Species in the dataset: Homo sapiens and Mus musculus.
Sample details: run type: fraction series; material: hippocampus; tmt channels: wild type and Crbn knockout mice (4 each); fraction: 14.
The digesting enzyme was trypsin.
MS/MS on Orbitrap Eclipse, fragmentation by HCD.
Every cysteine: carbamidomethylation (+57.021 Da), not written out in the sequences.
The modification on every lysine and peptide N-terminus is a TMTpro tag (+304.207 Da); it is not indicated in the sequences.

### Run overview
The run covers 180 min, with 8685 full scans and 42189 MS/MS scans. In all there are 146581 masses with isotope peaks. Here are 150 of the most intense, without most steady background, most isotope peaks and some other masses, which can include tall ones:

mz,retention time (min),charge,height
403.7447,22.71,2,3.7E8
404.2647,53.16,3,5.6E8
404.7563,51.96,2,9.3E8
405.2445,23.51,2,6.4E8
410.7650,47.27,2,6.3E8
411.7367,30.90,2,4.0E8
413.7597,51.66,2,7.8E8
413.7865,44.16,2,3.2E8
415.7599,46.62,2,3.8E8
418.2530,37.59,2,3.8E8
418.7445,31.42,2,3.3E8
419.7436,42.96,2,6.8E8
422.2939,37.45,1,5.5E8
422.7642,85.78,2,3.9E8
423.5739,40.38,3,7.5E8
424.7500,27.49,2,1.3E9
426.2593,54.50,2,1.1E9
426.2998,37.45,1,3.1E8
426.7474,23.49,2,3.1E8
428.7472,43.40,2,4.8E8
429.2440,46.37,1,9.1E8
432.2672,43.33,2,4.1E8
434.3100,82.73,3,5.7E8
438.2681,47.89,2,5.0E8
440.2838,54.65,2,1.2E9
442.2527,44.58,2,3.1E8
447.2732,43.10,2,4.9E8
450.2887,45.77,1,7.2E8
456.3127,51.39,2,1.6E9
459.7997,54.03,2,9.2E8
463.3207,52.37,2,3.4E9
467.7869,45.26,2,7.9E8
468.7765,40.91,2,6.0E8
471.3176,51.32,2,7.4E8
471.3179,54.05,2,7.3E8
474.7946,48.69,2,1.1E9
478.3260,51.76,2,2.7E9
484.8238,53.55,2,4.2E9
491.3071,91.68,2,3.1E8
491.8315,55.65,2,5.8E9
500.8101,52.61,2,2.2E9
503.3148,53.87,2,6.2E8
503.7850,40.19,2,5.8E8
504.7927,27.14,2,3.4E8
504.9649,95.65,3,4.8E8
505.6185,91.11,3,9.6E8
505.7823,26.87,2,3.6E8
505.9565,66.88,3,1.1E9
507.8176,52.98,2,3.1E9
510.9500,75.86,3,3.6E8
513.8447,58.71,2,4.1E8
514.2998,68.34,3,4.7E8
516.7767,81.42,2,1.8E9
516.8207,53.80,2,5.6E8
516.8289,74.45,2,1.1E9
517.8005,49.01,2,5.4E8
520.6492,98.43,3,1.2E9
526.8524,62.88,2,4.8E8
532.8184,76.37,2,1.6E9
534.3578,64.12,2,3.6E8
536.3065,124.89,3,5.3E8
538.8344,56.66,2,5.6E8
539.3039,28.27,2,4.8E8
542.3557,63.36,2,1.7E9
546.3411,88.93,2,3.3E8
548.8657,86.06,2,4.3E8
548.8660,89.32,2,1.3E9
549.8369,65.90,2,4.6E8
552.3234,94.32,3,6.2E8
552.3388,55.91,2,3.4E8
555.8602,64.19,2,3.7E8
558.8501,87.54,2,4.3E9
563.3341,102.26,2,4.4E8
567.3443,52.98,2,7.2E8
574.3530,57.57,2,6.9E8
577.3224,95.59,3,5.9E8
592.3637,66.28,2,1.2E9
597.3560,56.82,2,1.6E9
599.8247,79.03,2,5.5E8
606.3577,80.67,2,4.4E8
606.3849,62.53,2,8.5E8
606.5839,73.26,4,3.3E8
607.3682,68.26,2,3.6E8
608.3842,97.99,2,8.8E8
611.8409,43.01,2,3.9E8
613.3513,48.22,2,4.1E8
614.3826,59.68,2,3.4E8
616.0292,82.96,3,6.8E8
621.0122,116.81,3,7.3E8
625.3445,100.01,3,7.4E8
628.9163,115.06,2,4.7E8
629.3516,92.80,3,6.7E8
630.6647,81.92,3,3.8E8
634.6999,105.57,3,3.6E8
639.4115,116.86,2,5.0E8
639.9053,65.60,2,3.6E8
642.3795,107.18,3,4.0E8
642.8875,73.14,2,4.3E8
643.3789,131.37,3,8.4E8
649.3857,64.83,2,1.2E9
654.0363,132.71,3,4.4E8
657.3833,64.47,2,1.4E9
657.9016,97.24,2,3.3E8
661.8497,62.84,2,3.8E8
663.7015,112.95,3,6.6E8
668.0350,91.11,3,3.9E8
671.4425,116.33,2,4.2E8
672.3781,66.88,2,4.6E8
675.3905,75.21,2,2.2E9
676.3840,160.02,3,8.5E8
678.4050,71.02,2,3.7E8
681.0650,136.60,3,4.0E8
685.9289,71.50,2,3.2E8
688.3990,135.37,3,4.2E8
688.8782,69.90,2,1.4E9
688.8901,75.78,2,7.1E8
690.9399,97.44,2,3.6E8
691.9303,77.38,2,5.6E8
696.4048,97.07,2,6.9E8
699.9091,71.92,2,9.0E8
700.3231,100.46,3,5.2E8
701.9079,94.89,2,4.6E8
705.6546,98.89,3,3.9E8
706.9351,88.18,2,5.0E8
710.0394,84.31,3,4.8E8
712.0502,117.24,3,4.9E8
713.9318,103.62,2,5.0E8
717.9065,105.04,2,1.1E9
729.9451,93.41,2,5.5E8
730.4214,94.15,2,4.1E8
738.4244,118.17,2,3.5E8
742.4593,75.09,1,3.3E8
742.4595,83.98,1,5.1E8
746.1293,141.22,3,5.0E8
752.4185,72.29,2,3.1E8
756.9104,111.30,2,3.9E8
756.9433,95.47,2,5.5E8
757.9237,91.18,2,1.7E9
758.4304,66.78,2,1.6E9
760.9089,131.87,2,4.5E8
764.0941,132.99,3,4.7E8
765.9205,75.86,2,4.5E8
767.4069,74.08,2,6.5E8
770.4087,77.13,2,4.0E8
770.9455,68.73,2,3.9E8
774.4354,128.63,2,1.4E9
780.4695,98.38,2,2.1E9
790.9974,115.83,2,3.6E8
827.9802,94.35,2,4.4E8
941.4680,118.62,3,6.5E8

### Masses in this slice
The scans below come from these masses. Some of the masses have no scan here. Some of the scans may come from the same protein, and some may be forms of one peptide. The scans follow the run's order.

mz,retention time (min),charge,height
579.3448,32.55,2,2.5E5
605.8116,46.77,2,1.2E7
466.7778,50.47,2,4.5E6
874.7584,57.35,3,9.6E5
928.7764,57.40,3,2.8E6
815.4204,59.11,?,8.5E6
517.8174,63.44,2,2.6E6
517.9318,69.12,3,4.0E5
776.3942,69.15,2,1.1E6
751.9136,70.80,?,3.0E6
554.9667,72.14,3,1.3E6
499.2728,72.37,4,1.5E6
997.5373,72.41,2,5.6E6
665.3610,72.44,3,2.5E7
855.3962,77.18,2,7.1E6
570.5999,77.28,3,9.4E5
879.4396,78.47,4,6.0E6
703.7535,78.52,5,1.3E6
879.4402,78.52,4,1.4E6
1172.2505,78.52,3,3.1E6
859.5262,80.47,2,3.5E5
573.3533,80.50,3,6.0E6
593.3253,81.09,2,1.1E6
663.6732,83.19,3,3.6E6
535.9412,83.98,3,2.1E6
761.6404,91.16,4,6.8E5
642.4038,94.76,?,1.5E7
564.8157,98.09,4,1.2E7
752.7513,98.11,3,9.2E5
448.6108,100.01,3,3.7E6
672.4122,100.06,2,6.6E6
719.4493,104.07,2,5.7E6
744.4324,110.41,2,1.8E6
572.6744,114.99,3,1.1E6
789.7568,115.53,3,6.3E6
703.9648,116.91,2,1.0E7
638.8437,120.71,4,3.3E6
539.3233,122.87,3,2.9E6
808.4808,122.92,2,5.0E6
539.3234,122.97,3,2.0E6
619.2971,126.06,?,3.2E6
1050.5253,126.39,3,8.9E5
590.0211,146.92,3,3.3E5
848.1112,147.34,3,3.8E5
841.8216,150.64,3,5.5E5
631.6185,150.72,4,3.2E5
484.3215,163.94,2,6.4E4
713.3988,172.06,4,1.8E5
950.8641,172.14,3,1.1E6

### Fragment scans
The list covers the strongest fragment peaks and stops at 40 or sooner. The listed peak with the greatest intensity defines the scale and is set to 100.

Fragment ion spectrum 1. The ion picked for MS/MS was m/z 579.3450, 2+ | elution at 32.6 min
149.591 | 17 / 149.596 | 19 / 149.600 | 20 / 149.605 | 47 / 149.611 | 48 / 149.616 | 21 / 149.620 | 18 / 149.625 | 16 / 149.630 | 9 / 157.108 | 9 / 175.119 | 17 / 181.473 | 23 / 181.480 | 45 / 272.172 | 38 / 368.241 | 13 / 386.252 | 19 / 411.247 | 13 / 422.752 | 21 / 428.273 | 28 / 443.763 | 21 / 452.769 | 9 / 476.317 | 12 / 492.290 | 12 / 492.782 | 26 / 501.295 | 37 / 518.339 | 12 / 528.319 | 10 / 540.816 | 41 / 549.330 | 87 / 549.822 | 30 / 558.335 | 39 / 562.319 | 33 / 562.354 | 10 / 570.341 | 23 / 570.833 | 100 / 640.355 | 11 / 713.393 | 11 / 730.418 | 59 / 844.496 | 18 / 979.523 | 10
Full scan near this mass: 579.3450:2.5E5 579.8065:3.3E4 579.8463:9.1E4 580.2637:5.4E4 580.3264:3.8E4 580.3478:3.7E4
Assignment: GRPDRPR
Est. probability: 0.85
Source protein: Neurofascin (Nfasc, Q810U3)
Labelled peaks: 157.108 y(1)-H2O, 175.119 y(1), 272.172 y(2), 411.247 y(3)-NH3, 428.273 y(3), 443.763 b(5)^2, 492.290 b(6)^2, 518.339 b(2), 570.341 precursor-H2O^2, 570.833 precursor-NH3^2, 640.355 y(5), 713.393 b(4)-NH3, 730.418 b(4)

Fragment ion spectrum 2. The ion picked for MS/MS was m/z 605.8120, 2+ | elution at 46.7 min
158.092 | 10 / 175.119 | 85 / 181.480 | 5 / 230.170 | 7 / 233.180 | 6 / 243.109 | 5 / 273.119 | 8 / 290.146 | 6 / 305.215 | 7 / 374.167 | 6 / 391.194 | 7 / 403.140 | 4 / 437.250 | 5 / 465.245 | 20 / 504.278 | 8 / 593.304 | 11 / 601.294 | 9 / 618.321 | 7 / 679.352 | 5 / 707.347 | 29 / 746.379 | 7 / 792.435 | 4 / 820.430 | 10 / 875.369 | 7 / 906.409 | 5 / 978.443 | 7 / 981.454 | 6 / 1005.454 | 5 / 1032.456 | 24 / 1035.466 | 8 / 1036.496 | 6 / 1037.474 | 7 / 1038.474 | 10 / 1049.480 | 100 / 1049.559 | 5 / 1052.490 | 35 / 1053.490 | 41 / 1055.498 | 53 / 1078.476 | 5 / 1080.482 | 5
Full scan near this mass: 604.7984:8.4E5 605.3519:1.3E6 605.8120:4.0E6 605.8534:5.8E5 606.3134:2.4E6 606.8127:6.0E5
Assignment: CQNLTDR
Est. probability: 0.99
Source protein: Elongation factor Ts, mitochondrial (Tsfm, Q9CZR8)
Labelled peaks: 158.092 y(1)-NH3, 175.119 y(1), 273.119 y(2)-NH3, 290.146 y(2), 305.215 tag ion, 374.167 y(3)-NH3, 391.194 y(3), 437.250 a(1), 465.245 b(1), 504.278 y(4), 593.304 b(2), 601.294 y(5)-NH3, 618.321 y(5), 679.352 a(3), 707.347 b(3), 746.379 y(6), 792.435 a(4), 820.430 b(4), 1036.496 b(6)

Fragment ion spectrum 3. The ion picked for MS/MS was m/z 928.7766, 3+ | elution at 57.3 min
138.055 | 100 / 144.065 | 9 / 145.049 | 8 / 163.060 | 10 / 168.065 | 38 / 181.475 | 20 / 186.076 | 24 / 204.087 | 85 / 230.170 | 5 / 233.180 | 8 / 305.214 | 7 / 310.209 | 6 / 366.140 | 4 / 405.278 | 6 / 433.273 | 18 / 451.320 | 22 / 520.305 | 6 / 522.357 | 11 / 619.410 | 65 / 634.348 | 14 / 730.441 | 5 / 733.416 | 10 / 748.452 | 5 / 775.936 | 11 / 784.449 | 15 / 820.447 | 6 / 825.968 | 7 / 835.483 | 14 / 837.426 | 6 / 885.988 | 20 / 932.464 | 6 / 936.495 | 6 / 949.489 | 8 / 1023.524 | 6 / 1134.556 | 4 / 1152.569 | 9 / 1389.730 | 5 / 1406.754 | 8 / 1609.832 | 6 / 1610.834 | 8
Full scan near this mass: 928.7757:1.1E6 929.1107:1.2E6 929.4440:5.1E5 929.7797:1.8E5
Assignment: QSN(HexNAc2Hex5)VSEPAK
Est. probability: 0.90
Source protein: Apolipoprotein D (Apod, P51910)
Labelled peaks: 138.055 HexNAc fragment, 144.065 HexNAc fragment, 168.065 HexNAc-2H2O, 186.076 HexNAc-H2O, 204.087 HexNAc, 305.214 tag ion, 310.209 y(3)^2, 366.140 HexHexNAc, 405.278 a(1), 433.273 b(1), 451.320 y(1), 520.305 b(2), 522.357 y(2), 619.410 y(3), 634.348 b(3), 730.441 y(4)-H2O, 733.416 b(4), 748.452 y(4), 784.449 Y0^2, 820.447 b(5), 835.483 y(5), 885.988 Y1^2, 932.464 b(6)-NH3, 949.489 b(6)

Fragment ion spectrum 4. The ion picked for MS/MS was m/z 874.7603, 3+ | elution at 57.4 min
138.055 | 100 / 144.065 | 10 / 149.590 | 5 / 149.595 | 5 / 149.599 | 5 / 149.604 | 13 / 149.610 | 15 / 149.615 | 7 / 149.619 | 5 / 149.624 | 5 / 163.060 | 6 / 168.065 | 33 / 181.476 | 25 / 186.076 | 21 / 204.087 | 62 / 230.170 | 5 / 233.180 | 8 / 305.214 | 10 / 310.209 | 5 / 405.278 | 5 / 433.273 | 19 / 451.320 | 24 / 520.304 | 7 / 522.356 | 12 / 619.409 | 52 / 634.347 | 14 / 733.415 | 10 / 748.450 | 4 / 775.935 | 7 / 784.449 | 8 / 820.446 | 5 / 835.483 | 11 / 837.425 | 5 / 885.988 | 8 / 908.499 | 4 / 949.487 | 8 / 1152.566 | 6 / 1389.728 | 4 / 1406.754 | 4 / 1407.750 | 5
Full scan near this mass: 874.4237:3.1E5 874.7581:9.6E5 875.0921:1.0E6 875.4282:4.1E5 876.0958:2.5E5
Assignment: QSN(HexNAc2Hex4)VSEPAK
Est. probability: 0.90
Source protein: Apolipoprotein D (Apod, P51910)
Labelled peaks: 138.055 HexNAc fragment, 144.065 HexNAc fragment, 168.065 HexNAc-2H2O, 186.076 HexNAc-H2O, 204.087 HexNAc, 305.214 tag ion, 310.209 y(3)^2, 405.278 a(1), 433.273 b(1), 451.320 y(1), 520.304 b(2), 522.356 y(2), 619.409 y(3), 634.347 b(3), 733.415 b(4), 748.450 y(4), 784.449 Y0^2, 820.446 b(5), 835.483 y(5), 885.988 Y1^2, 949.487 b(6)

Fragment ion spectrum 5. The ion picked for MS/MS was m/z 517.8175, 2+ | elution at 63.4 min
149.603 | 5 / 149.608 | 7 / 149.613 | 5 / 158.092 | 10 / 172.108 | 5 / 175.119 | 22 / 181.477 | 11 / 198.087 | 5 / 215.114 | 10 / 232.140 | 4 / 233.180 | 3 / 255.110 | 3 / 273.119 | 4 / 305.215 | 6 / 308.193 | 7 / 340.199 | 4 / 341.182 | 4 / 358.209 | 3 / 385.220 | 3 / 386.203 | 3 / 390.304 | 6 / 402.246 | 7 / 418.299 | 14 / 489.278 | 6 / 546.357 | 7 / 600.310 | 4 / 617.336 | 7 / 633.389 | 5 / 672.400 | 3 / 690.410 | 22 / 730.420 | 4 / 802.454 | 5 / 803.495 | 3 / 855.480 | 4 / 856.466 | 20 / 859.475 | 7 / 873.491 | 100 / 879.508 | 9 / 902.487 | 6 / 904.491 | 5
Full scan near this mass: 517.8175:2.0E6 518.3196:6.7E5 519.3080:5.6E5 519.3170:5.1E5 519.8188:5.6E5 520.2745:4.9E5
Assignment: LQSGIGR
Est. probability: 0.99
Source protein: Actin-binding LIM protein 3 (Ablim3, Q69ZX8)
Labelled peaks: 158.092 y(1)-NH3, 175.119 y(1), 215.114 y(2)-NH3, 232.140 y(2), 255.110 internal QSG-H2O, 273.119 internal QSG, 305.215 tag ion, 385.220 y(4)-NH3, 386.203 internal QSGI, 390.304 a(1), 402.246 y(4), 418.299 b(1), 489.278 y(5), 546.357 b(2), 600.310 y(6)-NH3, 617.336 y(6), 633.389 b(3), 672.400 b(4)-H2O, 690.410 b(4), 803.495 b(5)

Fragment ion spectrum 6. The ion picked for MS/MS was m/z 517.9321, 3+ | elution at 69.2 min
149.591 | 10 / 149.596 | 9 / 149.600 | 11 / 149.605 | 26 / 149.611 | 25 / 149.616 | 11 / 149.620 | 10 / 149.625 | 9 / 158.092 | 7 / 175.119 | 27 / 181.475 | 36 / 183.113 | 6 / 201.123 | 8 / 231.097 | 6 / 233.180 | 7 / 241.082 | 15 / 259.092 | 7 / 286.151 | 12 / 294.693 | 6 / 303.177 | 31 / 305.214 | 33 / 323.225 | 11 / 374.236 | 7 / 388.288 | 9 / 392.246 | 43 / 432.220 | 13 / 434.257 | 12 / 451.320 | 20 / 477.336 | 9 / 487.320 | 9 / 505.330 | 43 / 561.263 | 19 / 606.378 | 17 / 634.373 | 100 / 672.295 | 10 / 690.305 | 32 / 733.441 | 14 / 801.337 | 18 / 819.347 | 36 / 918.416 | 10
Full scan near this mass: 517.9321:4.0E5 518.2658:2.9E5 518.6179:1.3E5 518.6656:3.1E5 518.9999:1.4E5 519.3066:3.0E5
Assignment: SLEVEEEEQR
Est. probability: 0.99
Source protein: Nestin (Nes, Q6P5H2)
Labelled peaks: 158.092 y(1)-NH3, 175.119 y(1), 231.097 internal EE-CO, 241.082 internal EE-H2O, 259.092 internal EE, 286.151 y(2)-NH3, 303.177 y(2), 305.214 tag ion, 392.246 b(1), 432.220 y(3), 477.336 a(2), 487.320 b(2)-H2O, 505.330 b(2), 561.263 y(4), 606.378 a(3), 634.373 b(3), 672.295 y(5)-H2O, 690.305 y(5), 733.441 b(4), 801.337 y(6)-H2O, 819.347 y(6), 918.416 y(7)

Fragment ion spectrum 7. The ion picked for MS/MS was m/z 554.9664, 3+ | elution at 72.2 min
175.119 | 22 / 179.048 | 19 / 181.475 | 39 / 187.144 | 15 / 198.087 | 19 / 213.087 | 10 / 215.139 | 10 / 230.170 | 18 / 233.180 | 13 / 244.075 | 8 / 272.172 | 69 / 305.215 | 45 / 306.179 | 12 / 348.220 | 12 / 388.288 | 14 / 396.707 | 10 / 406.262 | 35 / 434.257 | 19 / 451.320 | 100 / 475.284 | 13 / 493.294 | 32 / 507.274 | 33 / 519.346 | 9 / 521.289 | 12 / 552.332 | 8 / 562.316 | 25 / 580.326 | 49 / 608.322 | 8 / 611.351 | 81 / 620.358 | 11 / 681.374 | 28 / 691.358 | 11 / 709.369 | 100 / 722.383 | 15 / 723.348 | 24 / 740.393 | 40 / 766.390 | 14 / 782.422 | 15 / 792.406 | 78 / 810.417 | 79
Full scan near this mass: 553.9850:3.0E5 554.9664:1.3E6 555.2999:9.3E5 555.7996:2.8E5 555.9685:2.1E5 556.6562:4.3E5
Assignment: TSSETLECK
Est. probability: 0.99
Source protein: Nestin (Nes, Q6P5H2)
Labelled peaks: 187.144 internal TL-CO, 215.139 internal TL, 305.215 tag ion, 306.179 y(2)^2, 406.262 b(1), 451.320 y(1), 475.284 b(2)-H2O, 493.294 b(2), 552.332 a(3), 562.316 b(3)-H2O, 580.326 b(3), 611.351 y(2), 681.374 a(4), 691.358 b(4)-H2O, 709.369 b(4), 722.383 y(3)-H2O, 740.393 y(3), 782.422 a(5), 792.406 b(5)-H2O, 810.417 b(5)

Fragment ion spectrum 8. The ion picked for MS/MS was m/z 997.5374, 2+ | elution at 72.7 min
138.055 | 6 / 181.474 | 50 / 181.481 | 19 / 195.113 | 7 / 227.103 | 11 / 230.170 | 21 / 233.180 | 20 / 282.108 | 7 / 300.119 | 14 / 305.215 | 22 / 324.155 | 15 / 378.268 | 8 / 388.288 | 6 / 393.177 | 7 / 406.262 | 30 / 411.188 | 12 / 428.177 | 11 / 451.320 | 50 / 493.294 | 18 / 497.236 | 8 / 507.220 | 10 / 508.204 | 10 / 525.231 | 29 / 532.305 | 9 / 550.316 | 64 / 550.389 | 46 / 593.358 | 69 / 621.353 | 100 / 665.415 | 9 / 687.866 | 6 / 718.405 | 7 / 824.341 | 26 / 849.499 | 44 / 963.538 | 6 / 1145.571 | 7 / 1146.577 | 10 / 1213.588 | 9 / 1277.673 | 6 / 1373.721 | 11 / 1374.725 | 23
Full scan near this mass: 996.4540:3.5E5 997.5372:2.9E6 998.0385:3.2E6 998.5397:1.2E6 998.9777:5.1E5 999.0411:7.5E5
Assignment: TSGAPPESNPSDVK
Est. probability: 0.99
Source protein: Neurofascin (Nfasc, Q810U3)
Labelled peaks: 195.113 internal PP, 227.103 internal PE, 282.108 internal PSD-H2O, 300.119 internal PSD, 305.215 tag ion, 324.155 internal PPE, 378.268 a(1), 406.262 b(1), 411.188 internal PPES, 428.177 internal PESN, 451.320 y(1), 493.294 b(2), 525.231 internal PPESN, 532.305 b(3)-H2O, 550.316 b(3), 550.389 y(2), 593.358 a(4), 621.353 b(4), 665.415 y(3), 718.405 b(5), 849.499 y(5), 963.538 y(6), 1145.571 b(9), 1146.577 b(9) 13C, 1373.721 y(10)

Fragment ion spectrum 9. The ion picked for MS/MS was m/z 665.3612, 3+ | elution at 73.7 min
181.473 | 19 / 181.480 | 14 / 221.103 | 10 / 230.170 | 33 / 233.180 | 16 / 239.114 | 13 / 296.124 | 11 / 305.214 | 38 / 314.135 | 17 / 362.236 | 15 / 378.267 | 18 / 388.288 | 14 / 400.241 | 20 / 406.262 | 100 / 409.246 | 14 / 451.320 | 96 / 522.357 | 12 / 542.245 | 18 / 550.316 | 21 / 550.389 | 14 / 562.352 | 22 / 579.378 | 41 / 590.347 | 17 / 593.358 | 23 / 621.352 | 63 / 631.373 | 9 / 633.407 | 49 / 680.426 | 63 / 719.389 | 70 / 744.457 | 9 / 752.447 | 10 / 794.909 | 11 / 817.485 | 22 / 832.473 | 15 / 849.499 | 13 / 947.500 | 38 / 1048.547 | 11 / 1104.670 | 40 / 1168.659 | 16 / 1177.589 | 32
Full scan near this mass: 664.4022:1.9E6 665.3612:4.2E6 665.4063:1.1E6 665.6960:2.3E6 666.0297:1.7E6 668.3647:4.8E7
Same neutral mass as scan 8, in a different charge state. Shared peaks include scan 8's b(1), b(3), b(4), y(1), y(2) and y(5).
Assignment: TSGAPPESNPSDVK
Est. probability: 0.99
Source protein: Neurofascin (Nfasc, Q810U3)
Labelled peaks: 296.124 internal PES-H2O, 305.214 tag ion, 314.135 internal PES, 378.267 a(1), 406.262 b(1), 451.320 y(1), 550.316 b(3), 550.389 y(2), 593.358 a(4), 621.352 b(4), 752.447 y(4), 794.909 y(13)^2, 832.473 y(5)-NH3, 849.499 y(5)

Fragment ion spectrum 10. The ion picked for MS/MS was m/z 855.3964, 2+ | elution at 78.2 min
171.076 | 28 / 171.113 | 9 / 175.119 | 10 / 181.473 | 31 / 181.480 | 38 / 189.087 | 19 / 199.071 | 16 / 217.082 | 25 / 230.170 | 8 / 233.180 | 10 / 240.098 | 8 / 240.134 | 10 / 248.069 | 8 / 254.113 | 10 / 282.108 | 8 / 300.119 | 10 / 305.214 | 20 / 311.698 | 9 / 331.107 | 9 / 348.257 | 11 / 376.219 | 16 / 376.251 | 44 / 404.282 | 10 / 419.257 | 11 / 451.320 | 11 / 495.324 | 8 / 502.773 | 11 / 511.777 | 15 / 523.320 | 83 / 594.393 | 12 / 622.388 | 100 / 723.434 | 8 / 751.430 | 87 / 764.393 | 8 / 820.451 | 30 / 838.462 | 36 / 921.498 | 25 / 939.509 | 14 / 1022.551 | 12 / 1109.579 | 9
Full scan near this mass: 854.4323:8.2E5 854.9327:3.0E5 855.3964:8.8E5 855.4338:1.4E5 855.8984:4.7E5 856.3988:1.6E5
Assignment: AFVESTTSCTSES
Est. probability: 0.99
Source protein: Regulator of G-protein signaling 17 (Rgs17, Q9QZB0)
Labelled peaks: 171.076 internal ST-H2O, 189.087 internal ST, 217.082 y(2)-H2O, 248.069 internal SC, 305.214 tag ion, 348.257 a(1), 376.251 b(1), 495.324 a(2), 523.320 b(2), 594.393 a(3), 622.388 b(3), 723.434 a(4), 751.430 b(4), 820.451 b(5)-H2O, 838.462 b(5), 921.498 b(6)-H2O, 939.509 b(6), 1022.551 b(7)-H2O, 1109.579 b(8)-H2O

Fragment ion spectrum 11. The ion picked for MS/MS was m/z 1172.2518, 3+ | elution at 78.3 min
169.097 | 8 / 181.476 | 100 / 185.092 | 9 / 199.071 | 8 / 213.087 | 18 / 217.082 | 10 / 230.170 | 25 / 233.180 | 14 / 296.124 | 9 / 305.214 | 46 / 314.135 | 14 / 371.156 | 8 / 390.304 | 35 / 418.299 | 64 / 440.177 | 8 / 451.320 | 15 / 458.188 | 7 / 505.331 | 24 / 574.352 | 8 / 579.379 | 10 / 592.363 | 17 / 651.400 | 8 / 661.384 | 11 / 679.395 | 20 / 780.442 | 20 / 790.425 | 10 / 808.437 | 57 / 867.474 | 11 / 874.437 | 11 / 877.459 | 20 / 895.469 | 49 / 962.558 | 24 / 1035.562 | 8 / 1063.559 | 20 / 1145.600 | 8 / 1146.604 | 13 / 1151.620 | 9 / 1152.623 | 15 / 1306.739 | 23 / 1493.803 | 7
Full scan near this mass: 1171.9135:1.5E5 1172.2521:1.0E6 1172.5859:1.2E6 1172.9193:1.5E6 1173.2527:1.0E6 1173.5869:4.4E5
Assignment: LSSSESPAPDTGSSAASGEADTSRPGTQQK
Est. probability: 0.90
Source protein: Kinesin-like protein KIF21A (Kif21a, Q9QXL2)
Labelled peaks: 169.097 internal PA, 185.092 internal SP, 199.071 internal SE-H2O, 213.087 internal PD, 217.082 internal SE, 296.124 internal ESP-H2O, 305.214 tag ion, 314.135 internal ESP, 371.156 internal PDTG, 390.304 a(1), 418.299 b(1), 451.320 y(1), 458.188 internal PDTGS, 505.331 b(2), 574.352 b(3)-H2O, 579.379 y(2), 592.363 b(3), 651.400 a(4), 661.384 b(4)-H2O, 679.395 b(4), 780.442 a(5), 790.425 b(5)-H2O, 808.437 b(5), 867.474 a(6), 877.459 b(6)-H2O, 895.469 b(6), 962.558 y(6), 1035.562 a(8), 1063.559 b(8), 1306.739 y(9)

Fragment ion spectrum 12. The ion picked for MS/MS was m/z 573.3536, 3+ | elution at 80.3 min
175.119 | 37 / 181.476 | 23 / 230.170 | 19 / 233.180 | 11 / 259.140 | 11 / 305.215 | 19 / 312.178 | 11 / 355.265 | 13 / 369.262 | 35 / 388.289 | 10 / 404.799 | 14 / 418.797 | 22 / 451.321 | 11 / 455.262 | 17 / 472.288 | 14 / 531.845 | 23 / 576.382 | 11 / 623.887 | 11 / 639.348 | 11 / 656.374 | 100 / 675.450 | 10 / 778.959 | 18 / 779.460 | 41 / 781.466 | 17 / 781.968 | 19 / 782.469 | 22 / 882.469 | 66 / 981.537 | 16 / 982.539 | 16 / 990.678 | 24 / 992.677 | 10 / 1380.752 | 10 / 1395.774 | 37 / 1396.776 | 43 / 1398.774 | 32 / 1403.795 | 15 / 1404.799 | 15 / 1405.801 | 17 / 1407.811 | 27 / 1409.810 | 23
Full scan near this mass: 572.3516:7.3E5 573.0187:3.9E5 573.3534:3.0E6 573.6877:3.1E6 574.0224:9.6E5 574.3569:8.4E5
Assignment: KVPEPSPVTR
Est. probability: 0.99
Source protein: Kinesin-like protein KIF21A (Kif21a, Q9QXL2)
Labelled peaks: 175.119 y(1), 259.140 y(2)-NH3, 305.215 tag ion, 369.262 b(1)^2, 418.797 b(2)^2, 455.262 y(4)-NH3, 472.288 y(4), 531.845 b(4)^2, 623.887 b(6)^2, 639.348 y(6)-NH3, 656.374 y(6), 882.469 y(8), 981.537 y(9), 982.539 y(9) 13C

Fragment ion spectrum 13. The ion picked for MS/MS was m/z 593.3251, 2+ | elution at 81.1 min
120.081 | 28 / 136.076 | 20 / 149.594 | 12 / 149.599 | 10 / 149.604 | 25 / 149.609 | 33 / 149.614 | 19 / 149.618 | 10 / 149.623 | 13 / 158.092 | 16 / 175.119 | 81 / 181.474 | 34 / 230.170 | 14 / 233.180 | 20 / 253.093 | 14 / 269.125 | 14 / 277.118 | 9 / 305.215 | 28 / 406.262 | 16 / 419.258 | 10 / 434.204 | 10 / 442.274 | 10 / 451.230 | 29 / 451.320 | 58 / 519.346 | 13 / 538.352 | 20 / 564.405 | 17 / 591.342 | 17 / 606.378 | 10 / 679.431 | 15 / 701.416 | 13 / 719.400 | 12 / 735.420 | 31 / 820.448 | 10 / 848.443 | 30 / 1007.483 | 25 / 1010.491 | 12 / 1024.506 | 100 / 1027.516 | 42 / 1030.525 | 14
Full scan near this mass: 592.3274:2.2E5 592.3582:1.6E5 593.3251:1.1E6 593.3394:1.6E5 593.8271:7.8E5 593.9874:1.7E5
Assignment: TISEFER
Est. probability: 0.95
Source protein: Actin-binding LIM protein 3 (Ablim3, Q69ZX8)
Labelled peaks: 120.081 imm F, 158.092 y(1)-NH3, 175.119 y(1), 305.215 tag ion, 406.262 b(1), 434.204 y(3)-NH3, 451.230 y(3), 519.346 b(2), 606.378 b(3), 735.420 b(4)

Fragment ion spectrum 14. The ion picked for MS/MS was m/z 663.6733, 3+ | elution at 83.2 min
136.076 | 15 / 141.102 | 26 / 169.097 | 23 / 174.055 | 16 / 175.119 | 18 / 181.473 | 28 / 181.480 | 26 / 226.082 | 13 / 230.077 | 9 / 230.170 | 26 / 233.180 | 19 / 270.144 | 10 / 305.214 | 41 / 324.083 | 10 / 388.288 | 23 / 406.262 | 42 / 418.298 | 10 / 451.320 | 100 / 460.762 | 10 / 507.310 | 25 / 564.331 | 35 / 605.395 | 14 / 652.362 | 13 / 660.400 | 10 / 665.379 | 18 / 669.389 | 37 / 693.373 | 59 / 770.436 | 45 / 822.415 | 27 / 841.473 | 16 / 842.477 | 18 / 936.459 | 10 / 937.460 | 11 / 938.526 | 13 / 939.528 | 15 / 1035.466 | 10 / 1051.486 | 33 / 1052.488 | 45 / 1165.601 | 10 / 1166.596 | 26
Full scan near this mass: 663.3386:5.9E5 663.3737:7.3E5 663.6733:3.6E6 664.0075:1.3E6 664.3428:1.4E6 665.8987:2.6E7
Assignment: TTGEENDPATW(diox)K
Est. probability: 0.90
Source protein: Isoform 6 of Dynamin-1-like protein (Dnm1l, Q8K1M6-6) (or a close relative)
Labelled peaks: 141.102 internal PA-CO, 169.097 internal PA, 230.077 internal ND, 270.144 internal PAT, 305.214 tag ion, 406.262 b(1), 451.320 y(1), 460.762 y(5)-H2O^2, 507.310 b(2), 564.331 b(3), 652.362 y(2)-NH3, 665.379 a(4), 669.389 y(2), 693.373 b(4), 770.436 y(3), 822.415 b(5), 841.473 y(4), 936.459 b(6), 937.460 b(6) 13C, 938.526 y(5), 939.528 y(5) 13C, 1051.486 b(7)

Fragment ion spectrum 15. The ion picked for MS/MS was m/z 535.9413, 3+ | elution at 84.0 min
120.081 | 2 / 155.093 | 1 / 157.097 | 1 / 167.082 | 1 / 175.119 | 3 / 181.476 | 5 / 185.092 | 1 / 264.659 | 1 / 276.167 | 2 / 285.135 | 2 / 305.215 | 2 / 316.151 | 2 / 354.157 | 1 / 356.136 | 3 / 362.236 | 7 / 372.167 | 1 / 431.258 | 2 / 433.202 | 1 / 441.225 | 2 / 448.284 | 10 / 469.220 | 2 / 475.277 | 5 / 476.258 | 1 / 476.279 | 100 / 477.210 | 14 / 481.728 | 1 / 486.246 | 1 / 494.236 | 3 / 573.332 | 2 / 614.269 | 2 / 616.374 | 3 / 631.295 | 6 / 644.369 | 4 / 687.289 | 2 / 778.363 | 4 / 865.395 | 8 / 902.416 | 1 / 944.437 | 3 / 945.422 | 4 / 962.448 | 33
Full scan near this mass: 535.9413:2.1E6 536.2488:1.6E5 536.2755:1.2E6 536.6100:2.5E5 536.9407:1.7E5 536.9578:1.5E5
Assignment: GNPAPSFHW(diox)TR
Est. probability: 0.90
Source protein: Neurofascin (Nfasc, Q810U3)
Labelled peaks: 120.081 imm F, 157.097 internal PS-CO, 167.082 internal PS-H2O, 175.119 y(1), 185.092 internal PS, 276.167 y(2), 285.135 internal FH, 305.215 tag ion, 316.151 y(4)^2, 354.157 internal SFH-H2O, 356.136 internal HW(diox), 362.236 b(1), 372.167 internal SFH, 433.202 y(6)^2, 448.284 a(2), 469.220 internal PSFH, 476.279 b(2), 477.210 y(3)-NH3, 481.728 y(7)^2, 494.236 y(3), 573.332 b(3), 614.269 y(4)-NH3, 616.374 a(4), 631.295 y(4), 644.369 b(4), 687.289 internal PSFHW(diox), 778.363 y(5), 865.395 y(6), 944.437 y(7)-H2O, 945.422 y(7)-NH3, 962.448 y(7)

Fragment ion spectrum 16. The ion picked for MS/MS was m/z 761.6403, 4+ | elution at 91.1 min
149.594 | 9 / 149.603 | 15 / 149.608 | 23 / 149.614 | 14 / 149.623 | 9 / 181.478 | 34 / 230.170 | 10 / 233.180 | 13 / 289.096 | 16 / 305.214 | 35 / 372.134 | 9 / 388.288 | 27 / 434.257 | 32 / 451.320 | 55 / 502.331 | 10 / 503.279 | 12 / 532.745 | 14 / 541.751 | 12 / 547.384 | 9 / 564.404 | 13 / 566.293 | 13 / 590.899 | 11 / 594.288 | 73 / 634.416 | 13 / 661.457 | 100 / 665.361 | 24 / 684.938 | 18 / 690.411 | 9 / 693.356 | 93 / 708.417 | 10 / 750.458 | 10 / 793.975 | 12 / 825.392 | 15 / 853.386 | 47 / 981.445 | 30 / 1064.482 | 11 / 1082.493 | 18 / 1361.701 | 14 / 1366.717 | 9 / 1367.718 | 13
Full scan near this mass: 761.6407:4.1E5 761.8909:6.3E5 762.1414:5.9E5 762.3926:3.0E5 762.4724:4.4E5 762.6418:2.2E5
Assignment: ECVCQTCSQSMTSSKPIK
Est. probability: 0.99
Source protein: Actin-binding LIM protein 3 (Ablim3, Q69ZX8)
Labelled peaks: 289.096 internal CQ, 305.214 tag ion, 434.257 b(1), 451.320 y(1), 547.384 y(4)^2, 564.404 y(2), 566.293 a(2), 590.899 y(5)^2, 594.288 b(2), 634.416 y(6)^2, 661.457 y(3), 665.361 a(3), 684.938 y(7)^2, 693.356 b(3), 708.417 internal TSSK, 750.458 y(8)^2, 793.975 y(9)^2, 825.392 a(4), 853.386 b(4), 981.445 b(5), 1064.482 b(6)-H2O, 1082.493 b(6)

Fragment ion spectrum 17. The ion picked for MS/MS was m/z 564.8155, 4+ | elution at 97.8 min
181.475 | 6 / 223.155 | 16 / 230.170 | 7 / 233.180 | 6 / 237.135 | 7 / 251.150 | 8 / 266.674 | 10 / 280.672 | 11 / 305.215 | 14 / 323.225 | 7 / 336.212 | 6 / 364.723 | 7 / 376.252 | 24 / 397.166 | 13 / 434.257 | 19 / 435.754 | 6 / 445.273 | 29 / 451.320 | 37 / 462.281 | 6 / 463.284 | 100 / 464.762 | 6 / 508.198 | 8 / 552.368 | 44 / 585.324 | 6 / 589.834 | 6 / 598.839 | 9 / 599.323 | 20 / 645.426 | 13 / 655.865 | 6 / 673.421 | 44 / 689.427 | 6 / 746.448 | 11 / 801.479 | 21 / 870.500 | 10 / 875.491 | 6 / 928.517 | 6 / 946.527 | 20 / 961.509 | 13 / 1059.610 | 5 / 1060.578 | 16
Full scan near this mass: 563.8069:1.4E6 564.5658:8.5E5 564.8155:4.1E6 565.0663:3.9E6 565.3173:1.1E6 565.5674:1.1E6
Assignment: ASPLQCVHIAEGHTK
Est. probability: 0.99
Source protein: Kinesin-like protein KIF21A (Kif21a, Q9QXL2)
Labelled peaks: 223.155 internal HI-CO, 237.135 internal VH, 251.150 internal HI, 305.215 tag ion, 336.212 y(3)-H2O^2, 364.723 y(4)-H2O^2, 376.252 b(1), 397.166 internal CVH, 445.273 b(2)-H2O, 451.320 y(1), 463.284 b(2), 464.762 y(6)-H2O^2, 552.368 y(2), 589.834 y(8)-H2O^2, 598.839 y(8)^2, 599.323 b(8)^2, 645.426 a(4), 655.865 b(9)^2, 673.421 b(4), 689.427 y(3), 746.448 y(4), 801.479 b(5), 875.491 y(5), 928.517 y(6)-H2O, 946.527 y(6), 961.509 b(6), 1059.610 y(7), 1060.578 b(7)

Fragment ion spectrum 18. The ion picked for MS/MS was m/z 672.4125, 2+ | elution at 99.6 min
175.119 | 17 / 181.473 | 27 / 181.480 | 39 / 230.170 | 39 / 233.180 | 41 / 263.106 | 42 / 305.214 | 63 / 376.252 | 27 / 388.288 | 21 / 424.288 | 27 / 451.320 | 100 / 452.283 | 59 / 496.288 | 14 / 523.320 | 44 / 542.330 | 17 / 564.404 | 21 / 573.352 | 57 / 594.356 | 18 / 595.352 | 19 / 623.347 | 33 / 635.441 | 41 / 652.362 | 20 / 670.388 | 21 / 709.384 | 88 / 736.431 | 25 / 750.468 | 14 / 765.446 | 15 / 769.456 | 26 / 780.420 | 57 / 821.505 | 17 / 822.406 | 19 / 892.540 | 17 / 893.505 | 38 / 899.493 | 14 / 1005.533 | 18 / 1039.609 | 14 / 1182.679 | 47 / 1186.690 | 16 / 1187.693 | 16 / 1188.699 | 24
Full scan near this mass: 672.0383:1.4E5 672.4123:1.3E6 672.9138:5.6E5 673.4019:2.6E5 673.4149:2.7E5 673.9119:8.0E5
Assignment: FAADAIK
Est. probability: 0.99
Source protein: Transaldolase (Taldo1, Q93092)
Labelled peaks: 305.214 tag ion, 424.288 a(1), 451.320 y(1), 452.283 b(1), 523.320 b(2), 564.404 y(2), 594.356 b(3), 635.441 y(3), 709.384 b(4), 750.468 y(4), 780.420 b(5), 821.505 y(5), 892.540 y(6), 893.505 b(6)

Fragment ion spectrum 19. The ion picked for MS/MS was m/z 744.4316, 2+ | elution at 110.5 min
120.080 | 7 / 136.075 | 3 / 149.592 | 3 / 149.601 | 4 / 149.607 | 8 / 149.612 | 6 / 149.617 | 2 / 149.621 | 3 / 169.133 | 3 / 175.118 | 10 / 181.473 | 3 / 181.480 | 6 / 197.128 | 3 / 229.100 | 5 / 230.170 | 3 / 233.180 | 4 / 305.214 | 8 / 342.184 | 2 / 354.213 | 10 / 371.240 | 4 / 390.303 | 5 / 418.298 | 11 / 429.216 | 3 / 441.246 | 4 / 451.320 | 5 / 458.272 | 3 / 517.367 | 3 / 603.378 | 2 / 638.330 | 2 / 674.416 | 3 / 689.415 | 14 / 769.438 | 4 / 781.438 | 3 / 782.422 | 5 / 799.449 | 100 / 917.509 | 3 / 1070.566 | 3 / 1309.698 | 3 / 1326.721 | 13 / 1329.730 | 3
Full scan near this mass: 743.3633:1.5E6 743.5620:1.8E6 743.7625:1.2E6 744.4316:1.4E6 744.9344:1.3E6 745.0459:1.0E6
Assignment: LVGDPMISPVR
Est. probability: 0.99
Source protein: D-aspartate oxidase (Ddo, Q922Z0)
Labelled peaks: 169.133 internal PV-CO, 175.118 y(1), 197.128 internal PV, 229.100 internal PM, 305.214 tag ion, 342.184 internal PMI, 354.213 y(3)-NH3, 371.240 y(3), 390.303 a(1), 418.298 b(1), 429.216 internal PMIS, 441.246 y(4)-NH3, 458.272 y(4), 517.367 b(2), 689.415 b(4), 781.438 y(7)-H2O, 782.422 y(7)-NH3, 799.449 y(7), 917.509 b(6), 1070.566 y(10)

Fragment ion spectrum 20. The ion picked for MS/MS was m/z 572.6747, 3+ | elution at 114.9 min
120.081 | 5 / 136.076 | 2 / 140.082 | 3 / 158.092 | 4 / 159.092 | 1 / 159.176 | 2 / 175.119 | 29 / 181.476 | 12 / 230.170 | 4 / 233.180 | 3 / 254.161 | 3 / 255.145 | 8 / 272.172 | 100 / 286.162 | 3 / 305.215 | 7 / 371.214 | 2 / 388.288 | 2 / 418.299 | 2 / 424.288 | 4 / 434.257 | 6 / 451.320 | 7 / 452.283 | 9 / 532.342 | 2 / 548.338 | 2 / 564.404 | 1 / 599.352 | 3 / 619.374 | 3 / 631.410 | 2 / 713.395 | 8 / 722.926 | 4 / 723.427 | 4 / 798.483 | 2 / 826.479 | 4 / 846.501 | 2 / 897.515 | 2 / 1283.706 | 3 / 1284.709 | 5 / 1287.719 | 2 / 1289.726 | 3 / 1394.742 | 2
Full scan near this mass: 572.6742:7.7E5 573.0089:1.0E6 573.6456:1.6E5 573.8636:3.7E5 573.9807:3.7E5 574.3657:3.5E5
Assignment: FFNIAKDPR
Est. probability: 0.99
Source protein: Neurofascin (Nfasc, Q810U3)
Labelled peaks: 120.081 imm F, 158.092 y(1)-NH3, 175.119 y(1), 254.161 y(2)-H2O, 255.145 y(2)-NH3, 272.172 y(2), 305.215 tag ion, 424.288 a(1), 452.283 b(1), 548.338 internal KD, 599.352 b(2), 619.374 internal AKD, 713.395 b(3), 722.926 b(7)^2, 723.427 b(7)^2 13C, 798.483 a(4), 826.479 b(4), 897.515 b(5)

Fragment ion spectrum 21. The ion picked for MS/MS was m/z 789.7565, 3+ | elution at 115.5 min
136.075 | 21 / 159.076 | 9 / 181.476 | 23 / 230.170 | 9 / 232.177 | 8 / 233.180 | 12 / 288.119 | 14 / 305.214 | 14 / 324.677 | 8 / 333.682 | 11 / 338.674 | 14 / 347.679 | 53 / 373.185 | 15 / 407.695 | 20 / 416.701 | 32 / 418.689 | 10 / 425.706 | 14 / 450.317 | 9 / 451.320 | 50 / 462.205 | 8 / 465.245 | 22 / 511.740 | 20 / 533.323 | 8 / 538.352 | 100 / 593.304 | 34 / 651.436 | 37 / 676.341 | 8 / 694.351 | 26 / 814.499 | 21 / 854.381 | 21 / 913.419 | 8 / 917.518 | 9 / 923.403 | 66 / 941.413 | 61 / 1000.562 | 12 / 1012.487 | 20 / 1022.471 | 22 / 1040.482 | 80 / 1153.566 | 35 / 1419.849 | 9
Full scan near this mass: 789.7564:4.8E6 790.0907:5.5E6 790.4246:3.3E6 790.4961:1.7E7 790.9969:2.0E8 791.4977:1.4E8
Assignment: CQTCSVILTGEYISK
Est. probability: 0.99
Source protein: Actin-binding LIM protein 3 (Ablim3, Q69ZX8)
Labelled peaks: 136.075 imm Y, 159.076 internal TG, 288.119 internal TGE, 305.214 tag ion, 451.320 y(1), 465.245 b(1), 538.352 y(2), 593.304 b(2), 651.436 y(3), 676.341 b(3)-H2O, 694.351 b(3), 814.499 y(4), 854.381 b(4), 913.419 a(5), 923.403 b(5)-H2O, 941.413 b(5), 1000.562 y(6), 1012.487 a(6), 1022.471 b(6)-H2O, 1040.482 b(6), 1153.566 b(7)

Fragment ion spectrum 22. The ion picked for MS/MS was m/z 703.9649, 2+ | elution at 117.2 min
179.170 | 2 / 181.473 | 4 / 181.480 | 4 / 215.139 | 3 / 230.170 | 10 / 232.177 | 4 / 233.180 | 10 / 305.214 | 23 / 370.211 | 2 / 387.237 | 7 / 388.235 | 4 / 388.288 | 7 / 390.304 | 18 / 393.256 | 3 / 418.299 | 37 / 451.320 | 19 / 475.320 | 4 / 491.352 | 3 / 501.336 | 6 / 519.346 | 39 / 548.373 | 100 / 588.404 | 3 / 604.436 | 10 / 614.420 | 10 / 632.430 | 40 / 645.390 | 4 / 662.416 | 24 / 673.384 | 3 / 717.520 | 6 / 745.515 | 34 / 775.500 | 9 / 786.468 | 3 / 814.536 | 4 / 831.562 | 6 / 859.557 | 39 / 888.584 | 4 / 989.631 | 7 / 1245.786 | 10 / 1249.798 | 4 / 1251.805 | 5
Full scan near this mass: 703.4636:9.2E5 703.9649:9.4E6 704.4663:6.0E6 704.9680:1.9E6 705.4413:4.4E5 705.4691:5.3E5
Assignment: LTLLNPK
Est. probability: 0.99
Source protein: ATP-citrate synthase (Acly, Q91V92)
Labelled peaks: 215.139 internal TL, 305.214 tag ion, 390.304 a(1), 418.299 b(1), 451.320 y(1), 491.352 a(2), 501.336 b(2)-H2O, 519.346 b(2), 548.373 y(2), 604.436 a(3), 614.420 b(3)-H2O, 632.430 b(3), 645.390 y(3)-NH3, 662.416 y(3), 717.520 a(4), 745.515 b(4), 775.500 y(4), 831.562 a(5), 859.557 b(5), 888.584 y(5), 989.631 y(6)

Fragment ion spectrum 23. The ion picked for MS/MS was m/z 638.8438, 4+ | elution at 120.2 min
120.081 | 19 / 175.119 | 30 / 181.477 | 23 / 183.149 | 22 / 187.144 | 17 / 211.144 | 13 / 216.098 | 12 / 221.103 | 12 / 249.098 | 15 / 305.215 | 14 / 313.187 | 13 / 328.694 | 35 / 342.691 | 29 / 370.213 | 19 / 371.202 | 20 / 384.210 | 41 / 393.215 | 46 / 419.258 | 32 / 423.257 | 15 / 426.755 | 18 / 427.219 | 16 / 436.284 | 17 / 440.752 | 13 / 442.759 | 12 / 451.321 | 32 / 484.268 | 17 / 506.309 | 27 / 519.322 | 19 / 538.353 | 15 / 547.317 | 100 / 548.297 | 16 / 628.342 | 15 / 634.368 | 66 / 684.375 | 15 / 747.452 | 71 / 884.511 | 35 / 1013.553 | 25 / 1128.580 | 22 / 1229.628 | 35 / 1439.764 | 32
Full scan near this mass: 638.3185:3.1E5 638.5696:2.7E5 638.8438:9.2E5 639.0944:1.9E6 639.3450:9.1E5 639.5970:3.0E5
Assignment: NQHTLSQPLTDEHLQALFR
Est. probability: 0.99
Source protein: EPM2A-interacting protein 1 (Epm2aip1, Q8VEH5)
Labelled peaks: 120.081 imm F, 175.119 y(1), 183.149 internal PL-CO, 211.144 internal PL, 216.098 internal SQ, 305.215 tag ion, 313.187 internal LQA, 342.691 b(3)^2, 384.210 b(4)-H2O^2, 393.215 b(4)^2, 419.258 b(1), 427.219 internal PLTD, 440.752 b(5)-H2O^2, 442.759 y(7)^2, 484.268 b(6)-H2O^2, 506.309 y(4), 519.322 a(2), 547.317 b(2), 548.297 b(7)-H2O^2, 634.368 y(5), 684.375 b(3), 747.452 y(6), 884.511 y(7), 1013.553 y(8), 1128.580 y(9), 1229.628 y(10), 1439.764 y(12)

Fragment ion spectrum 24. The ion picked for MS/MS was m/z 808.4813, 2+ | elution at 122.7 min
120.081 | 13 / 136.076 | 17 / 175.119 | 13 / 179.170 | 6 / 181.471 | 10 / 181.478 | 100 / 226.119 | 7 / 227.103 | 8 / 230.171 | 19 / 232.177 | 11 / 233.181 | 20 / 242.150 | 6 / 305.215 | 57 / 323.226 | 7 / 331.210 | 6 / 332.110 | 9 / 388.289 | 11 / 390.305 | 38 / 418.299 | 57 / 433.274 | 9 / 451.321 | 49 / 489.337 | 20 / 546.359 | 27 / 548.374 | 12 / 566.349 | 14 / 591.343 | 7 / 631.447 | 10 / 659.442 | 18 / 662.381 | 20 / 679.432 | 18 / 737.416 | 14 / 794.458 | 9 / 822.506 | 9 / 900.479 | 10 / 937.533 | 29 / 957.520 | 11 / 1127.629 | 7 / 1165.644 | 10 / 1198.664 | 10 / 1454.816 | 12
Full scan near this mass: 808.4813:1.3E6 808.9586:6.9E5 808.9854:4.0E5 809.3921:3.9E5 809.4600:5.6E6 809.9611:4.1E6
Assignment: IAGLYDLDK
Est. probability: 0.99
Source protein: SNF-related serine/threonine-protein kinase (Snrk, Q8VDU5)
Labelled peaks: 136.076 imm Y, 242.150 internal AGL, 305.215 tag ion, 390.305 a(1), 418.299 b(1), 451.321 y(1), 489.337 b(2), 546.359 b(3), 566.349 y(2), 631.447 a(4), 659.442 b(4), 679.432 y(3), 794.458 y(4), 822.506 b(5), 937.533 b(6), 957.520 y(5), 1127.629 y(7), 1165.644 b(8), 1198.664 y(8)

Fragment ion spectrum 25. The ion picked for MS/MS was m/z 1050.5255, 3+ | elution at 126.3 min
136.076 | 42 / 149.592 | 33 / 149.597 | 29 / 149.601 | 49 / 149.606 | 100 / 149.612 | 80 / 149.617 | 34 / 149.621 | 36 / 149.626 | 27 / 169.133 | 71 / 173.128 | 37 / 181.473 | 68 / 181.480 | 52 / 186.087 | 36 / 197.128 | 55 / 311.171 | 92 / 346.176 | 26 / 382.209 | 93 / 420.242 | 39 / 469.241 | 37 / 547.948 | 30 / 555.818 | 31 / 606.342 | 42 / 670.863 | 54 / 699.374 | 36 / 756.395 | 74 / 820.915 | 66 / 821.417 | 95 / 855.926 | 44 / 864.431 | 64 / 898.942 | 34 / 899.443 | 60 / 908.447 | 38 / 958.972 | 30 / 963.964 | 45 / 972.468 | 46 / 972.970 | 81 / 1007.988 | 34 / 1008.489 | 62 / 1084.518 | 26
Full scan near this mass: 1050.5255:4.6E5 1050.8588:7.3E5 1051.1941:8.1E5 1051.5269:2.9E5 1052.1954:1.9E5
Assignment: DKEETEGNESSEATSPVNAIYSLA
Est. probability: 0.90
Source protein: Neurofascin (Nfasc, Q810U3)
Labelled peaks: 136.076 imm Y, 311.171 internal PVN, 382.209 internal PVNA, 420.242 b(1), 555.818 b(4)^2, 606.342 b(5)^2, 670.863 b(6)^2, 699.374 b(7)^2, 756.395 b(8)^2, 820.915 b(9)^2, 821.417 b(9)^2 13C, 855.926 b(10)-NH3^2, 864.431 b(10)^2, 898.942 b(11)-H2O^2, 899.443 b(11)-NH3^2, 963.964 b(12)-NH3^2, 972.468 b(12)^2, 972.970 b(12)^2 13C, 1007.988 b(13)^2, 1008.489 b(13)^2 13C

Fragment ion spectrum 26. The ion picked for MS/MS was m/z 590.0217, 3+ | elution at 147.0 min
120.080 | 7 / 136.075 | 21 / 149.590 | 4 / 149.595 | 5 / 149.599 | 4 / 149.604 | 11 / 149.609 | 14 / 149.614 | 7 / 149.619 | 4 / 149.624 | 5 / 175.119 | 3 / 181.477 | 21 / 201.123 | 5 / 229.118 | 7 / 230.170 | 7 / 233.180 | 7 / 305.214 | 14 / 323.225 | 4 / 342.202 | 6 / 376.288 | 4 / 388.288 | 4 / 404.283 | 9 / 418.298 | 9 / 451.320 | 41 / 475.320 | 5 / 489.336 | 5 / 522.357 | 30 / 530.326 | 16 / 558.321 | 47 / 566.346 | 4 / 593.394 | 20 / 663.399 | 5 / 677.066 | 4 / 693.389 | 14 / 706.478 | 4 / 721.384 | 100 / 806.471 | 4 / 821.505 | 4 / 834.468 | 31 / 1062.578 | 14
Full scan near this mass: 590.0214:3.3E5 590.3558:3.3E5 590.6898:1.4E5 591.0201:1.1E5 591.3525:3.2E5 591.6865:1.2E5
Assignment: D(-h2o)GVYILDLAAK
Est. probability: 0.85
Source protein: ATP-citrate synthase (Acly, Q91V92)
Labelled peaks: 136.075 imm Y, 201.123 internal LD-CO, 229.118 internal LD, 305.214 tag ion, 342.202 internal ILD, 451.320 y(1), 522.357 y(2), 530.326 a(3), 558.321 b(3), 593.394 y(3), 693.389 a(4), 706.478 y(4), 721.384 b(4), 806.471 a(5), 821.505 y(5), 834.468 b(5), 1062.578 b(7)

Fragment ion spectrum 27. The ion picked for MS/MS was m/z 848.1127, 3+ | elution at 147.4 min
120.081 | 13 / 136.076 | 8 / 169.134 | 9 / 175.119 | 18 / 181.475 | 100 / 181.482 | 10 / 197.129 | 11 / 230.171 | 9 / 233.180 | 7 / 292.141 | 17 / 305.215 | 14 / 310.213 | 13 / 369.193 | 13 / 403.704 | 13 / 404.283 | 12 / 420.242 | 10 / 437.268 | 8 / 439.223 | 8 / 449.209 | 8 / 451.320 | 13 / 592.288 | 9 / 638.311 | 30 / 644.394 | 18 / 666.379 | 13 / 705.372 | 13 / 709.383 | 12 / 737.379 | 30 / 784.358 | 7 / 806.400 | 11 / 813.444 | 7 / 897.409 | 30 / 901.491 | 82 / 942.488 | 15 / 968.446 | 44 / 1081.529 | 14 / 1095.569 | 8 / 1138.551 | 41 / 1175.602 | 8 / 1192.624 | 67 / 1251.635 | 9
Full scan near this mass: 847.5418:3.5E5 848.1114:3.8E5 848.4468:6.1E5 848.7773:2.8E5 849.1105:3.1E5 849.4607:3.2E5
Assignment: DW(diox)VCALGLVPGHPVLLSGCR
Est. probability: 0.90
Source protein: Kinesin-like protein KIF21A (Kif21a, Q9QXL2)
Labelled peaks: 169.134 internal VP-CO, 175.119 y(1), 197.129 internal VP, 292.141 internal PGH, 305.215 tag ion, 310.213 internal LVP, 420.242 b(1), 592.288 y(5), 638.311 b(2), 705.372 y(6), 709.383 a(3), 737.379 b(3), 897.409 b(4), 901.491 y(8), 968.446 b(5), 1081.529 b(6), 1095.569 y(10), 1138.551 b(7), 1175.602 y(11)-NH3, 1192.624 y(11), 1251.635 b(8)

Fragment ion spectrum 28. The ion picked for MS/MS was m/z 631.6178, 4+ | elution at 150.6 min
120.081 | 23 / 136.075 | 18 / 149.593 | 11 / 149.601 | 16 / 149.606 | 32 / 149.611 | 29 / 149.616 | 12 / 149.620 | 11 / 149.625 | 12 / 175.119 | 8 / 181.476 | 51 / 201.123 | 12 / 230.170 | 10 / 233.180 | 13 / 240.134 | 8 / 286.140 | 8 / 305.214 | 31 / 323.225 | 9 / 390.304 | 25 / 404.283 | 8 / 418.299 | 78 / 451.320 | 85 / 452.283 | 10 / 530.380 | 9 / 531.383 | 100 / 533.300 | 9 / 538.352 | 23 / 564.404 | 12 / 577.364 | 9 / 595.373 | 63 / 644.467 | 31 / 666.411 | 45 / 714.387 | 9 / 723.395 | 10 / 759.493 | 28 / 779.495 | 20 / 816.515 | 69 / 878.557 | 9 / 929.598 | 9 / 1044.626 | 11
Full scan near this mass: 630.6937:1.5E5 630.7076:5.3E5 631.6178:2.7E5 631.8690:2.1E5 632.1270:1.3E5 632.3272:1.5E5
Assignment: IILDGLDADNTVTVIAGSK
Est. probability: 0.99
Source protein: Myosin-binding protein C, slow-type (Mybpc1, A0A571BEN1)
Labelled peaks: 201.123 internal TV, 286.140 internal LDG, 305.214 tag ion, 390.304 a(1), 418.299 b(1), 451.320 y(1), 531.383 b(2), 538.352 y(2), 577.364 y(3)-H2O, 595.373 y(3), 644.467 b(3), 666.411 y(4), 759.493 b(4), 779.495 y(5), 816.515 b(5), 878.557 y(6), 929.598 b(6), 1044.626 b(7)

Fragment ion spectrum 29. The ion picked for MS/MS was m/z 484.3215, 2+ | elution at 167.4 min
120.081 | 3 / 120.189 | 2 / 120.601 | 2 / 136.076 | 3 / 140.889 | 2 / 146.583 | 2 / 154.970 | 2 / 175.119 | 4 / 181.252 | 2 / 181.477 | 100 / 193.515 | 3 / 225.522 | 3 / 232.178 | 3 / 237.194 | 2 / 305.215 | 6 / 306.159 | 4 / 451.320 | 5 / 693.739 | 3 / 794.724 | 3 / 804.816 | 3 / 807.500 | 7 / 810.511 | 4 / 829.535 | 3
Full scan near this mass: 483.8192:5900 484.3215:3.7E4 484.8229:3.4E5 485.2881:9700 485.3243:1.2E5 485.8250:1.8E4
Assignment: none found

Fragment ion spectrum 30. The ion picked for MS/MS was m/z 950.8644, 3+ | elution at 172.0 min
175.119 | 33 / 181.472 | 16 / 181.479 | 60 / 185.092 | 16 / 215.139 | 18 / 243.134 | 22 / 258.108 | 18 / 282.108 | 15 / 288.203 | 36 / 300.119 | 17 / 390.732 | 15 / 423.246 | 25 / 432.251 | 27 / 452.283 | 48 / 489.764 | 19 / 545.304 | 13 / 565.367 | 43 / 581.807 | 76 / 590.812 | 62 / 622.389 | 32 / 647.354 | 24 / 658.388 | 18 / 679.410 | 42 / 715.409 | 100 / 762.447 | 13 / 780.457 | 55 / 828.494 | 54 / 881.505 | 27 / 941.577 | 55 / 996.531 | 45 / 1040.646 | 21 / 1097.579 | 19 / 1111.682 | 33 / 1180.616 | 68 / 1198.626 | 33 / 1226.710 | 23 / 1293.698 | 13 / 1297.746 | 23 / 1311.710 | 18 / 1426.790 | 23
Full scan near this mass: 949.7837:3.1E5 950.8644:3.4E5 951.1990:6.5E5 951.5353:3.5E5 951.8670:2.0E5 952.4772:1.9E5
Assignment: FLGGTTDTTILEADAVLLGLQEIR
Est. probability: 0.99
Source protein: Small ribosomal subunit protein bS1m (Mrps28, Q9CY16)
Labelled peaks: 175.119 y(1), 215.139 internal TI, 243.134 internal LE, 258.108 internal QE, 288.203 y(2), 452.283 b(1), 545.304 y(4), 565.367 b(2), 622.389 b(3), 658.388 y(5), 679.410 b(4), 715.409 y(6), 762.447 b(5)-H2O, 780.457 b(5), 828.494 y(7), 881.505 b(6), 941.577 y(8), 996.531 b(7), 1040.646 y(9), 1097.579 b(8), 1111.682 y(10), 1180.616 b(9)-H2O, 1198.626 b(9), 1226.710 y(11), 1293.698 b(10)-H2O, 1297.746 y(12), 1311.710 b(10), 1426.790 y(13)

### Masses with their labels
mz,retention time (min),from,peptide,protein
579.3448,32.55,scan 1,GRPDRPR,Nfasc
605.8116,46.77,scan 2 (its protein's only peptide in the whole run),CQNLTDR,Tsfm (rests on one peptide)
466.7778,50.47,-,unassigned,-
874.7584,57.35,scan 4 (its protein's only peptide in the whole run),QSN(HexNAc2Hex4)VSEPAK,Apod (rests on one peptide)
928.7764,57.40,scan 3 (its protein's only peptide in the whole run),QSN(HexNAc2Hex5)VSEPAK,Apod (rests on one peptide)
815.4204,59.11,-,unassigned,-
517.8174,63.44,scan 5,LQSGIGR,Ablim3
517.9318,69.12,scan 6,SLEVEEEEQR,Nes
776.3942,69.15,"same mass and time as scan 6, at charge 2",SLEVEEEEQR,Nes
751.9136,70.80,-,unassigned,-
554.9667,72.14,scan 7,TSSETLECK,Nes
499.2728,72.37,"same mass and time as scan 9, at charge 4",TSGAPPESNPSDVK,Nfasc
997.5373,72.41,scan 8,TSGAPPESNPSDVK,Nfasc
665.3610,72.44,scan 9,TSGAPPESNPSDVK,Nfasc
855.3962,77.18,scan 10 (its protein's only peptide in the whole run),AFVESTTSCTSES,Rgs17 (rests on one peptide)
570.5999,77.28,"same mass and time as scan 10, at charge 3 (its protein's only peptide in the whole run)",AFVESTTSCTSES,Rgs17 (rests on one peptide)
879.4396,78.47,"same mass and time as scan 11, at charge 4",LSSSESPAPDTGSSAASGEADTSRPGTQQK,Kif21a
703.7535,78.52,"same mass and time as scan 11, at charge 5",LSSSESPAPDTGSSAASGEADTSRPGTQQK,Kif21a
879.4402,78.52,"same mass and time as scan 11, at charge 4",LSSSESPAPDTGSSAASGEADTSRPGTQQK,Kif21a
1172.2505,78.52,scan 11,LSSSESPAPDTGSSAASGEADTSRPGTQQK,Kif21a
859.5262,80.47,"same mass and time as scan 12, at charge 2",KVPEPSPVTR,Kif21a
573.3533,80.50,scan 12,KVPEPSPVTR,Kif21a
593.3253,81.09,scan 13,TISEFER,Ablim3
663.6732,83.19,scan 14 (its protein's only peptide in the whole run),TTGEENDPATW(diox)K,Dnm1l (or a close relative) (rests on one peptide)
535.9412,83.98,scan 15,GNPAPSFHW(diox)TR,Nfasc
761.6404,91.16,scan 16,ECVCQTCSQSMTSSKPIK,Ablim3
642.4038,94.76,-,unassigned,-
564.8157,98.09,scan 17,ASPLQCVHIAEGHTK,Kif21a
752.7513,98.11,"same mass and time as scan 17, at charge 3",ASPLQCVHIAEGHTK,Kif21a
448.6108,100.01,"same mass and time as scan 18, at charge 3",FAADAIK,Taldo1
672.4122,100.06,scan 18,FAADAIK,Taldo1
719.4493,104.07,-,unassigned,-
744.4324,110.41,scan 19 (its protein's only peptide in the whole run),LVGDPMISPVR,Ddo (rests on one peptide)
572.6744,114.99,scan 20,FFNIAKDPR,Nfasc
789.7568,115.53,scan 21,CQTCSVILTGEYISK,Ablim3
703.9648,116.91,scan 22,LTLLNPK,Acly
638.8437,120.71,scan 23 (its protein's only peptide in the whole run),NQHTLSQPLTDEHLQALFR,Epm2aip1 (rests on one peptide)
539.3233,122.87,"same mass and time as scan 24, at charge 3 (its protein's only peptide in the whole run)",IAGLYDLDK,Snrk (rests on one peptide)
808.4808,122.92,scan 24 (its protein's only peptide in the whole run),IAGLYDLDK,Snrk (rests on one peptide)
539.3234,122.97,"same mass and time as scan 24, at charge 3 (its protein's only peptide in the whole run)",IAGLYDLDK,Snrk (rests on one peptide)
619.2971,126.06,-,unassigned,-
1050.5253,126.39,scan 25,DKEETEGNESSEATSPVNAIYSLA,Nfasc
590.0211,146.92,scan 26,D(-h2o)GVYILDLAAK,Acly
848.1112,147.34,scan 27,DW(diox)VCALGLVPGHPVLLSGCR,Kif21a
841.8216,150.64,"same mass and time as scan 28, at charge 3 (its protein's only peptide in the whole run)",IILDGLDADNTVTVIAGSK,Mybpc1 (rests on one peptide)
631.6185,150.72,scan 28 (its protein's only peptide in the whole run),IILDGLDADNTVTVIAGSK,Mybpc1 (rests on one peptide)
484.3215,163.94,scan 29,unassigned,-
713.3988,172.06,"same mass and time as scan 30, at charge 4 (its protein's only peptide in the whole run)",FLGGTTDTTILEADAVLLGLQEIR,Mrps28 (rests on one peptide)
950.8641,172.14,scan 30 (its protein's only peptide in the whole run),FLGGTTDTTILEADAVLLGLQEIR,Mrps28 (rests on one peptide)

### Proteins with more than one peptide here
- Scans 1, 8, 9, 15, 20 and 25: 5 peptides of Neurofascin (Nfasc, Q810U3). These scans cover residues 67-77, 81-89, 626-632, 722-735 and 1217-1240 of its 1240 residues.
- Scans 5, 13, 16 and 21: 4 peptides of Actin-binding LIM protein 3 (Ablim3, Q69ZX8). These scans cover residues 127-144, 178-192, 517-523 and 660-666 of its 682 residues.
- Scans 6 and 7: 2 peptides of Nestin (Nes, Q6P5H2). These scans cover residues 862-871 and 1417-1425 of its 1864 residues.
- Scans 11, 12, 17 and 27: 4 peptides of Kinesin-like protein KIF21A (Kif21a, Q9QXL2). These scans cover residues 854-883, 1236-1245, 1332-1346 and 1583-1602 of its 1672 residues.
- Scans 22 and 26: 2 peptides of ATP-citrate synthase (Acly, Q91V92). These scans cover residues 210-220 and 266-272 of its 1091 residues.